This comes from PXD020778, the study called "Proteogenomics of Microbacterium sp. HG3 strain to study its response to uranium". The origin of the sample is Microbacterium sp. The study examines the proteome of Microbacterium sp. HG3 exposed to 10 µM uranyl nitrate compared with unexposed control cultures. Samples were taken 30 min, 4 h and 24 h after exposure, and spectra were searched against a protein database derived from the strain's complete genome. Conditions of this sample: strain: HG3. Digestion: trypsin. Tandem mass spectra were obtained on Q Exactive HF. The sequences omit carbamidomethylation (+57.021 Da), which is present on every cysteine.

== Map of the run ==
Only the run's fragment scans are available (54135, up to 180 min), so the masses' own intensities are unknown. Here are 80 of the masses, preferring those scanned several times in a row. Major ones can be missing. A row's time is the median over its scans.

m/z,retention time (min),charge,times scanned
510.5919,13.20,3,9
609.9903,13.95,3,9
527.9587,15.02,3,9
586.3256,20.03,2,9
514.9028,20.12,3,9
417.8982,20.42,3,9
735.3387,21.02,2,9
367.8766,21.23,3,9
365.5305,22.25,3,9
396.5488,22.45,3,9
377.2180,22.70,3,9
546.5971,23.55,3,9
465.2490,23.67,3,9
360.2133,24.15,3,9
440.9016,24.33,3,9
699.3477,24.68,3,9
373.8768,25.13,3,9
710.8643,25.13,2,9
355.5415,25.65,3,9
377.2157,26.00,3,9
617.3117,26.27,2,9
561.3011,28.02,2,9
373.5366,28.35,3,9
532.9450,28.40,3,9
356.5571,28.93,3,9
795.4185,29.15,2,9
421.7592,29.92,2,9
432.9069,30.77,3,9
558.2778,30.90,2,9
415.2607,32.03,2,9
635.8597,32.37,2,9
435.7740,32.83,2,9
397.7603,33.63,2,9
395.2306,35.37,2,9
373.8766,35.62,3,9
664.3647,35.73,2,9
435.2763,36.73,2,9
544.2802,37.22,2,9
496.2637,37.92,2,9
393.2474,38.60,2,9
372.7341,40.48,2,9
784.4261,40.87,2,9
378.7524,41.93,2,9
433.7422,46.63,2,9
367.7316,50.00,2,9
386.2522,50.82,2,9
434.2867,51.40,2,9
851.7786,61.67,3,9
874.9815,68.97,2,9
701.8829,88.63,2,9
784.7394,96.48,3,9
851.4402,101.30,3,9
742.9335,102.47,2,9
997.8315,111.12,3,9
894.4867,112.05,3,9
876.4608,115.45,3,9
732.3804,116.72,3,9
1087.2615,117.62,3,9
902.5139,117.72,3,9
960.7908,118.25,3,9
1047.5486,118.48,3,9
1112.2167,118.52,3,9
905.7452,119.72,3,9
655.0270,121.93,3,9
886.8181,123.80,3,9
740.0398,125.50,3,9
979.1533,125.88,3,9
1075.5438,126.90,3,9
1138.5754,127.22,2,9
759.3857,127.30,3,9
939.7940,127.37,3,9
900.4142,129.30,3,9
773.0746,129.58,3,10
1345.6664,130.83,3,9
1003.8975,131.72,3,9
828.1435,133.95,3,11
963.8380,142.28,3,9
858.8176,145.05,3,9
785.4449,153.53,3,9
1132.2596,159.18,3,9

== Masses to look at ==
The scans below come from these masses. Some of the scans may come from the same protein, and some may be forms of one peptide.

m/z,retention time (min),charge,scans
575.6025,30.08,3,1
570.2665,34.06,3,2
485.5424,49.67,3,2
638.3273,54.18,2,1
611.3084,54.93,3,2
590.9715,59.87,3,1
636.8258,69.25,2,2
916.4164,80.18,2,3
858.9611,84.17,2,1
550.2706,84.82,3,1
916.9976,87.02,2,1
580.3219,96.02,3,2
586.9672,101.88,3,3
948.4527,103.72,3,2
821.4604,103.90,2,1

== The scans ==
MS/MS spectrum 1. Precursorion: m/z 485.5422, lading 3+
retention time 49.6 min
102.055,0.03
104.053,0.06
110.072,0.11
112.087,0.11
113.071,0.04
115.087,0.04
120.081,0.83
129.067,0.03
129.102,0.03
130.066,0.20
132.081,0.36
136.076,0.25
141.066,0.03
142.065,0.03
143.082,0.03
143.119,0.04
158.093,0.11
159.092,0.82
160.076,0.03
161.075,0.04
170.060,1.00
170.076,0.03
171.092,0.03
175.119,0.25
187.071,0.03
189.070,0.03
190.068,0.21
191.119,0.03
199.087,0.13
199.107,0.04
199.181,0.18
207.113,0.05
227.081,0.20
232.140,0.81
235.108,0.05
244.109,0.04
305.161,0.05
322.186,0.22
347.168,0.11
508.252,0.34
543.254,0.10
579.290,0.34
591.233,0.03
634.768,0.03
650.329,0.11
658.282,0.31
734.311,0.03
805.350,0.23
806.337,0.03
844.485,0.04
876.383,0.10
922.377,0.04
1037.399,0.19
Candidate: WGMDFAREDDGR (confident)
From: FAD-binding protein (NMQ05_03100, A0ACD4B7N3, Microbacterium maritypicum)
Ion assignments: 175.119: y1, 232.140: y2, 347.168: y3, 591.233: y5, 634.768: y11^2+, 244.109: b2, 158.093: y1-17, 102.055: immonium E, 104.053: immonium M, 112.087: immonium R-17, 120.081: immonium F, 159.092: immonium W
Probably co-isolated: DGDRVDFAAGEFR/3 at m/z 485.56, with 322.186: y2, 508.252: y4, 543.254: b5, 579.290: y5, 650.329: y6, 658.282: b6, 805.350: b7, 876.383: b8

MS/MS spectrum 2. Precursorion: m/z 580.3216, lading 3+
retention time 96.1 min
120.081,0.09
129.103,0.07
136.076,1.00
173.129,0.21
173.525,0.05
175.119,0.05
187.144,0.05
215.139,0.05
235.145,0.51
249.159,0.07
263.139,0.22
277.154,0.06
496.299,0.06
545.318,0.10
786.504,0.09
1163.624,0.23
Candidate: VYLTVDFDKLAWIR (probable)
Ion assignments: 175.119: y1, 545.318: y4, 786.504: y6, 1163.624: y9, 263.139: b2, 235.145: a2, 187.144: internal LT-28, 215.139: internal LT, 249.159: internal YL-28, 277.154: internal YL, 120.081: immonium F, 136.076: immonium Y

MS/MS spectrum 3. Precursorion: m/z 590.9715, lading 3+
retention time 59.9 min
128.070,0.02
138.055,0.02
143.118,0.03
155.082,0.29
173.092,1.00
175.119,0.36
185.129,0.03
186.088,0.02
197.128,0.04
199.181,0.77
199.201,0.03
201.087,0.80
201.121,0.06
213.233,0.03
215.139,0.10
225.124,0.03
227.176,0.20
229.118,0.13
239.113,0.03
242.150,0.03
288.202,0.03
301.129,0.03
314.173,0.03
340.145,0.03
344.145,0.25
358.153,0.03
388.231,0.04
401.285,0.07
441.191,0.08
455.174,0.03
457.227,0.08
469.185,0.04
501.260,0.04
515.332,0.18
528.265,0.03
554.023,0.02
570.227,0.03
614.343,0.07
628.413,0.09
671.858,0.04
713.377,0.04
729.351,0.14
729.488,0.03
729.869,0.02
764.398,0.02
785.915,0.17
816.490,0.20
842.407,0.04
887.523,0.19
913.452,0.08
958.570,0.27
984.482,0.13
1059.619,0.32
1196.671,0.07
Candidate: AEIDDLLAAEGRENVR (probable)
From: FAD-binding protein (NMQ05_03100, A0ACD4B7N3, Microbacterium maritypicum)
Ion assignments: 175.119: y1, 388.231: y3, 501.260: y9^2+, 614.343: y11^2+, 671.858: y12^2+, 785.915: y14^2+, 201.087: b2, 314.173: b3, 713.377: y6-17, 842.407: y7-17, 913.452: y8-17, 457.227: y8-17^2+, 984.482: y9-17, 173.092: a2, 185.129: internal LA, 201.121: internal ID-28, 229.118: internal ID, 344.145: internal IDD
Probably co-isolated: LLQGYHTAASTLNLIR/3 at m/z 591.00, with 227.176: b2, 288.202: y2, 401.285: y3, 515.332: y4, 628.413: y5, 816.490: y7, 958.570: y9, 1059.619: y10, 1196.671: y11

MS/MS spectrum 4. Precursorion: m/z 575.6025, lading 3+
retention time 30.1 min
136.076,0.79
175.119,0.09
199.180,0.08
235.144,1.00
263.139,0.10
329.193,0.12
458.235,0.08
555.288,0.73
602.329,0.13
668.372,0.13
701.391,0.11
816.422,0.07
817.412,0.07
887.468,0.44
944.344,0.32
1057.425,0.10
Candidate: M(+15.99)QHATDDELLPEGPR (probable)
Ion assignments: 175.119: y1, 329.193: y3, 458.235: y4, 555.288: y5, 668.372: y6, 944.344: b8, 1057.425: b9

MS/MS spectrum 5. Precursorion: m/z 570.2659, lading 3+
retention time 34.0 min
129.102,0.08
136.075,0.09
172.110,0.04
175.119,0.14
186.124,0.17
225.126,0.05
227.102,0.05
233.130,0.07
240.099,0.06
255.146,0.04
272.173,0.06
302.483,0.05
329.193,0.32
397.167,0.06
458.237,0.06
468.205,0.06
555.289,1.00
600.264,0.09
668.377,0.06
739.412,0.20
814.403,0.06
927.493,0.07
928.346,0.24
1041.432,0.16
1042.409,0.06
Against scan 4, this peptide measures about 16.01 Da lighter. Recurring here: that scan's y1, y3, y4, y5 and y6. Moved by the same mass: scan 4's b8 to 928.346, b9 to 1041.432.
Candidate: MQHATDDELLPEGPR (likely) / M(+15.99)QHAADEELLPEGPR (unlikely)
Different peptides fit this precursor.
Ion assignments (top candidate): 175.119: y1, 272.173: y2, 329.193: y3, 458.237: y4, 555.289: y5, 668.377: y6, 397.167: b3, 468.205: b4, 928.346: b8, 1041.432: b9, 255.146: y2-17, 227.102: internal PE

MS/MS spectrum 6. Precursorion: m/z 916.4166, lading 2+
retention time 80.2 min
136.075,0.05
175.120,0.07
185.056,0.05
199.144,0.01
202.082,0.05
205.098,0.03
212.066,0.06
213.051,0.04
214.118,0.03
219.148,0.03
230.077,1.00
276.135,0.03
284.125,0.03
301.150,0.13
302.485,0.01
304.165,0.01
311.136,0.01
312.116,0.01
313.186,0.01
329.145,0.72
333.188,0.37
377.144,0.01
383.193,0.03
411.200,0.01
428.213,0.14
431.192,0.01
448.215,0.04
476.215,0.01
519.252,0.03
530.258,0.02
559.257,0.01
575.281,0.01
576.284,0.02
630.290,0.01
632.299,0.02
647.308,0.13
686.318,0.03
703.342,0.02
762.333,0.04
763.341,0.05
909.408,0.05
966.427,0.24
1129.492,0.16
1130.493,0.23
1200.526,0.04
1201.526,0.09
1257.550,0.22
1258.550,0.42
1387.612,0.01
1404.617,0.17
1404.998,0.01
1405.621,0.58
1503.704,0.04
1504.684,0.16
Candidate: DNVVFGAYGFDQADGTR (confident)
From: FAD-binding protein (NMQ05_03100, A0ACD4B7N3, Microbacterium maritypicum)
Ion assignments: 175.120: y1, 333.188: y3, 448.215: y4, 519.252: y5, 647.308: y6, 762.333: y7, 909.408: y8, 966.427: y9, 1129.492: y10, 1200.526: y11, 1257.550: y12, 1404.617: y13, 230.077: b2, 329.145: b3, 428.213: b4, 575.281: b5, 632.299: b6, 703.342: b7, 431.192: y4-17, 630.290: y6-17, 212.066: b2-18, 213.051: b2-17, 311.136: b3-18, 312.116: b3-17, 686.318: b7-17, 202.082: a2, 301.150: a3, 199.144: internal VV, 205.098: internal FG, 214.118: internal NV, 276.135: internal FGA, 304.165: internal VFG, 313.186: internal NVV, 136.075: immonium Y, 1130.493: y10 isotope

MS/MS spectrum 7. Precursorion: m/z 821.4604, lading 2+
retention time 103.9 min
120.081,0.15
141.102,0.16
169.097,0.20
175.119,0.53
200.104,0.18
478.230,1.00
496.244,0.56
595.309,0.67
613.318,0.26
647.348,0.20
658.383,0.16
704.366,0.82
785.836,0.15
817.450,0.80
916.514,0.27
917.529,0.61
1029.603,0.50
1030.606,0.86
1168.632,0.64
Candidate: (-17.03)-QISTTVLVIGTGGSGLR (probable)
From: FAD-binding protein (NMQ05_03100, A0ACD4B7N3, Microbacterium maritypicum)
Ion assignments: 175.119: y1, 647.348: y7, 704.366: y8, 817.450: y9, 916.514: y10, 1029.603: y11, 613.318: b6, 496.244: b5-18, 595.309: b6-18

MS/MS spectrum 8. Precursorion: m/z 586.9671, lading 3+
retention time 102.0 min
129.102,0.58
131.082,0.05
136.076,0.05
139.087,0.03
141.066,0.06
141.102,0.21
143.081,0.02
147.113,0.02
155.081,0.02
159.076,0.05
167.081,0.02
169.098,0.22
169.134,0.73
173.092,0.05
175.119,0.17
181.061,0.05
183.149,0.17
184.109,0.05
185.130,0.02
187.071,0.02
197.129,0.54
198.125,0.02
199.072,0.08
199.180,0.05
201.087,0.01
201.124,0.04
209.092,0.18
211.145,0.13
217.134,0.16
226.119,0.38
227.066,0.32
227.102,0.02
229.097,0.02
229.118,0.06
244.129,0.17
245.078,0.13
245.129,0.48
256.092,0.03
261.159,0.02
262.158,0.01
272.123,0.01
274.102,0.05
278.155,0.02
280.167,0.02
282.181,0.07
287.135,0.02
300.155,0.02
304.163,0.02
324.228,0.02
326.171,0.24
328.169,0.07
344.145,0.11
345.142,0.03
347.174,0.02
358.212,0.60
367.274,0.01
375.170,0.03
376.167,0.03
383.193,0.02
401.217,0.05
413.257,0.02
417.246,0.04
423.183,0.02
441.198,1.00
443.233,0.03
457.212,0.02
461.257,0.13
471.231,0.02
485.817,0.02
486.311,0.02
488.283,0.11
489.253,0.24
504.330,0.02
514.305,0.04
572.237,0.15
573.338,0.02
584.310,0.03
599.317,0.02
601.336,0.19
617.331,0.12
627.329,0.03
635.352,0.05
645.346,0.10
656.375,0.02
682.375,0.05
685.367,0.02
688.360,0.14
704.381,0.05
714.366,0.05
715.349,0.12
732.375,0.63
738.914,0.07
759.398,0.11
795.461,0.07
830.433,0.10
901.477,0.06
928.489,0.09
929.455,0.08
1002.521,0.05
Candidate: GTDAIDLATAAAAEAIER (probable)
Ion assignments: 175.119: y1, 304.163: y2, 417.246: y3, 488.283: y4, 617.331: y5, 688.360: y6, 759.398: y7, 830.433: y8, 901.477: y9, 1002.521: y10, 159.076: b2, 274.102: b3, 345.142: b4, 929.455: b10, 287.135: y2-17, 599.317: y5-18, 300.155: y5-18^2+, 141.066: b2-18, 256.092: b3-18, 131.082: a2

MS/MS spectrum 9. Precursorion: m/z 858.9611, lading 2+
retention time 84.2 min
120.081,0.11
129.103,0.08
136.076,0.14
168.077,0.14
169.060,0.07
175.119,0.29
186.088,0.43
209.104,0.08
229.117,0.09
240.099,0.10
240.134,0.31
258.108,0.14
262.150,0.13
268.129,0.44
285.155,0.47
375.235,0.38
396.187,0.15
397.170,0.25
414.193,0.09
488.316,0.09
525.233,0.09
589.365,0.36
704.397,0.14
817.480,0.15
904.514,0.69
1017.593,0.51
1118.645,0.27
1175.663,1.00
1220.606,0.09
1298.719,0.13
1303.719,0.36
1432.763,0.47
Candidate: QGVEQGTLSLDTILSR (confident)
Ion assignments: 175.119: y1, 262.150: y2, 375.235: y3, 488.316: y4, 589.365: y5, 704.397: y6, 817.480: y7, 904.514: y8, 1017.593: y9, 1118.645: y10, 1175.663: y11, 1303.719: y12, 1432.763: y13, 186.088: b2, 285.155: b3, 414.193: b4, 168.077: b2-18, 169.060: b2-17, 268.129: b3-17, 396.187: b4-18, 397.170: b4-17, 525.233: b5-17, 229.117: internal VE, 240.099: internal EQ-18, 258.108: internal EQ

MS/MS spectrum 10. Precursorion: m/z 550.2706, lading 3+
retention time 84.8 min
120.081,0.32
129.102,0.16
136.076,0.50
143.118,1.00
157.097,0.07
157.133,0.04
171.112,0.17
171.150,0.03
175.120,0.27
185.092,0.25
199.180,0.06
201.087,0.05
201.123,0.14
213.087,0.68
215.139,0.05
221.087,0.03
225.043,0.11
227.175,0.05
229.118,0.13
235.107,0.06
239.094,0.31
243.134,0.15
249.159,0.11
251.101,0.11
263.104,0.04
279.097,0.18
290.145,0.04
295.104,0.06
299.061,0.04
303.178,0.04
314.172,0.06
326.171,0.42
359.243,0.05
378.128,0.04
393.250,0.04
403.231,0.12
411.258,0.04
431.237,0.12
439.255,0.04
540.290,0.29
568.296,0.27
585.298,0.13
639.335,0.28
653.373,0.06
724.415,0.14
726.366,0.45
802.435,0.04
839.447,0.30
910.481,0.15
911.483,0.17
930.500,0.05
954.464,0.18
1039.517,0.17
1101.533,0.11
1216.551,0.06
Candidate: VGIYDFDDALHLDR (confident)
Ion assignments: 175.120: y1, 290.145: y2, 403.231: y3, 540.290: y4, 653.373: y5, 724.415: y6, 839.447: y7, 954.464: y8, 1101.533: y9, 1216.551: y10, 157.097: b2, 129.102: a2, 378.128: internal DFD, 120.081: immonium F, 136.076: immonium Y
Probably co-isolated: GIPDLLEAISAHQQR/3 at m/z 549.97, with 171.112: b2, 303.178: y2, 431.237: y3, 568.296: y4, 639.335: y5, 726.366: y6, 910.481: y8

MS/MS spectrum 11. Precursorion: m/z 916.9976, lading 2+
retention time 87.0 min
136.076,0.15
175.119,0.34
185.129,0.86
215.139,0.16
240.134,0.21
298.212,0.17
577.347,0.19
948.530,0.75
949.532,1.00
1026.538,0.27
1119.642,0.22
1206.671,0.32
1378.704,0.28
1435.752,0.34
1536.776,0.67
Candidate: ALITGGDSGIGAATAIAFAR (probable)
Ion assignments: 175.119: y1, 577.347: y5, 948.530: y10, 185.129: b2, 298.212: b3

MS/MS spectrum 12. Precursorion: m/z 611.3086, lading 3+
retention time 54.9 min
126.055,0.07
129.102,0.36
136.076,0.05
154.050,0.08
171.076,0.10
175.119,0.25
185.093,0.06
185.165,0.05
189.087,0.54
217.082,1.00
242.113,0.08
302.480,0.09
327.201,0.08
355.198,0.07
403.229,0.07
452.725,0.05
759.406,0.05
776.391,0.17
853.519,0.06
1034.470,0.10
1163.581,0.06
Candidate: SEVPSGLKEEPFELDR (probable)
Ion assignments: 175.119: y1, 403.229: y3, 776.391: y6, 1034.470: y8, 217.082: b2, 189.087: a2, 185.093: internal PS, 242.113: internal PSG, 355.198: internal PSGL

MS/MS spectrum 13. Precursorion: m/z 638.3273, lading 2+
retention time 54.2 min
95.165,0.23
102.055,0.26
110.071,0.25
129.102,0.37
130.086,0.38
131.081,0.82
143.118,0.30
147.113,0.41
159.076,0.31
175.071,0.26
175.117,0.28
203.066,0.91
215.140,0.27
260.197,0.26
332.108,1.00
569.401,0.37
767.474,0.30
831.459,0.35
Candidate: SDEIDM(+15.99)PVLLK (confident)
From: DUF4194 domain-containing protein (NMQ05_09975, A0ACD4B1S2, Microbacterium maritypicum)
Ion assignments: 147.113: y1, 260.197: y2, 569.401: y5, 831.459: y7, 203.066: b2, 332.108: b3, 129.102: y1-18, 130.086: y1-17, 175.071: a2, 102.055: immonium E

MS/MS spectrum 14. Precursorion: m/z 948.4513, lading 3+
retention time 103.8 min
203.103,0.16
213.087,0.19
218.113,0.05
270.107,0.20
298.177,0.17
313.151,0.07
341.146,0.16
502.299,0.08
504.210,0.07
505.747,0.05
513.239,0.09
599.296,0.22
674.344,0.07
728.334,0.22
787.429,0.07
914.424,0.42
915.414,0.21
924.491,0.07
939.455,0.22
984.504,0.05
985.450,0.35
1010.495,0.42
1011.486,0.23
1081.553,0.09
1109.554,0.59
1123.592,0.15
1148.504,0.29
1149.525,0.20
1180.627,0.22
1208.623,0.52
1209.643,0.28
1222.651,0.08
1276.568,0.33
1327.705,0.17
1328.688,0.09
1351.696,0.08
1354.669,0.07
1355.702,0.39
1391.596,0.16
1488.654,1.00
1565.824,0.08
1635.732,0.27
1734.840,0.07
Candidate: DRPGSPLTDAVVFPDGAYAWEFNYR (confident)
Ion assignments: 599.296: y4, 728.334: y5, 914.424: y6, 985.450: y7, 1148.504: y8, 1276.568: y10, 1391.596: y11, 1488.654: y12, 1635.732: y13, 513.239: b5, 939.455: b9, 1010.495: b10, 505.747: b10^2+, 1109.554: b11, 1208.623: b12, 1355.702: b13, 1081.553: a11, 1180.627: a12, 1327.705: a13, 213.087: internal PD, 270.107: internal PDG, 298.177: internal SPL, 341.146: internal PDGA, 504.210: internal PDGAY
Probably co-isolated: TTIAM(+15.99)GEESTEITLEVAQHLGDDLVR/3 at m/z 948.80, with 203.103: b2, 502.299: y4, 674.344: y6, 787.429: y7, 924.491: y8, 1222.651: y11, 1351.696: y12, 1565.824: y14

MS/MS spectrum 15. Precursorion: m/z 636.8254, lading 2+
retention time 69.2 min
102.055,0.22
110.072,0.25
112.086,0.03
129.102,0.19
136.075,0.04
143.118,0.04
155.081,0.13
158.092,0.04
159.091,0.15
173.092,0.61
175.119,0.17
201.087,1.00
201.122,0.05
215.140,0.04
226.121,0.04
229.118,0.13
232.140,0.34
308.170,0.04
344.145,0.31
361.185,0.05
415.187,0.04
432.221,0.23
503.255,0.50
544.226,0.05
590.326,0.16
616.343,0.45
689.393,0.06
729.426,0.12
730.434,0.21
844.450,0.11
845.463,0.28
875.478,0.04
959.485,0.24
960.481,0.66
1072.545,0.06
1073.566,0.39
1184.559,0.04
Candidate: AEIDDLLAAEGR (confident)
From: FAD-binding protein (NMQ05_03100, A0ACD4B7N3, Microbacterium maritypicum)
Ion assignments: 175.119: y1, 232.140: y2, 361.185: y3, 432.221: y4, 503.255: y5, 616.343: y6, 729.426: y7, 844.450: y8, 959.485: y9, 201.087: b2, 544.226: b5, 158.092: y1-17, 415.187: y4-17, 173.092: a2, 201.122: internal ID-28, 229.118: internal ID, 344.145: internal IDD, 102.055: immonium E, 112.086: immonium R-17
Probably co-isolated: GIHAEPWDKWVSVATGR/3 at m/z 637.00, with 308.170: b3, 590.326: y6, 689.393: y7, 875.478: y8

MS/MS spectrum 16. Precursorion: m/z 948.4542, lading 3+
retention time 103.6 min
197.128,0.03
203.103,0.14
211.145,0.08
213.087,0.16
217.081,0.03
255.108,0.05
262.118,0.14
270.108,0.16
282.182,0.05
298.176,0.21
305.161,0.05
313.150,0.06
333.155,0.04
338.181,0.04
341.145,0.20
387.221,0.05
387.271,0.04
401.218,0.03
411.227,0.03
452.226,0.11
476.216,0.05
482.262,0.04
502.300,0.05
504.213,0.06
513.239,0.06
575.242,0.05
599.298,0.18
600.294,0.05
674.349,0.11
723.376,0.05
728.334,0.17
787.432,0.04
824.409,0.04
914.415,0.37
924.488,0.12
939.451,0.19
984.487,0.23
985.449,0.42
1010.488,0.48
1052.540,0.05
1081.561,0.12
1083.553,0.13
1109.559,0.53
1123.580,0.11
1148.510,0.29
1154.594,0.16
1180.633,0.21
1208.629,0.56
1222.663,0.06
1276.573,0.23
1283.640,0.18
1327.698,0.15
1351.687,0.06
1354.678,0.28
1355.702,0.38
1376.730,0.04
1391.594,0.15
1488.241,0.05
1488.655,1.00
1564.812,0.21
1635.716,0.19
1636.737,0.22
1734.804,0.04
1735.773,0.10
Same precursor as scan 14 and at about the same time. The peaks in common include that scan's y5, y6, y7, y8, y10, y11, y12 and y13.
Candidate: DRPGSPLTDAVVFPDGAYAWEFNYR (confident)
Ion assignments: 338.181: y2, 452.226: y3, 599.298: y4, 728.334: y5, 914.415: y6, 985.449: y7, 1148.510: y8, 1276.573: y10, 1391.594: y11, 1488.655: y12, 1635.716: y13, 1734.804: y14, 513.239: b5, 723.376: b7, 939.451: b9, 1010.488: b10, 1109.559: b11, 1208.629: b12, 1355.702: b13, 255.108: b2-17, 1081.561: a11, 1180.633: a12, 1327.698: a13, 211.145: internal PL, 213.087: internal PD, 217.081: internal TD, 262.118: internal FN, 270.108: internal PDG, 298.176: internal SPL, 341.145: internal PDGA, 575.242: internal PDGAYA
Probably co-isolated: TTIAM(+15.99)GEESTEITLEVAQHLGDDLVR/3 at m/z 948.80, with 203.103: b2, 387.221: b4, 387.271: y3, 502.300: y4, 674.349: y6, 787.432: y7, 924.488: y8, 1052.540: y9, 1123.580: y10, 1351.687: y12

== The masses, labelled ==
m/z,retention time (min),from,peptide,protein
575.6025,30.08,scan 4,M(+15.99)QHATDDELLPEGPR,-
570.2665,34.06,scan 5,MQHATDDELLPEGPR (uncertain),-
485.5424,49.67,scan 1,WGMDFAREDDGR,FAD-binding protein (A0ACD4B7N3)
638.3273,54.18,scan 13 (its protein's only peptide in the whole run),SDEIDM(+15.99)PVLLK,DUF4194 domain-containing protein (A0ACD4B1S2) (rests on one peptide)
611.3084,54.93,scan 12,SEVPSGLKEEPFELDR,-
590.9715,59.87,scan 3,AEIDDLLAAEGRENVR,FAD-binding protein (A0ACD4B7N3)
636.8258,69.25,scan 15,AEIDDLLAAEGR,FAD-binding protein (A0ACD4B7N3)
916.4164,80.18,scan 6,DNVVFGAYGFDQADGTR,FAD-binding protein (A0ACD4B7N3)
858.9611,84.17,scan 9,QGVEQGTLSLDTILSR,-
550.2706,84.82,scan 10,VGIYDFDDALHLDR,-
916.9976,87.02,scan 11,ALITGGDSGIGAATAIAFAR,-
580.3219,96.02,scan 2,VYLTVDFDKLAWIR,-
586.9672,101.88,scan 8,GTDAIDLATAAAAEAIER,-
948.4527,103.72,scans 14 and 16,DRPGSPLTDAVVFPDGAYAWEFNYR,-
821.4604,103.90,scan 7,(-17.03)-QISTTVLVIGTGGSGLR,FAD-binding protein (A0ACD4B7N3)

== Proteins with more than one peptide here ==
- Scans 1, 3, 6, 7 and 15: 5 peptides of FAD-binding protein (NMQ05_03100, A0ACD4B7N3, Microbacterium maritypicum). These scans cover residues 7-23, 105-116, 169-185 and 428-443 of its 576 residues.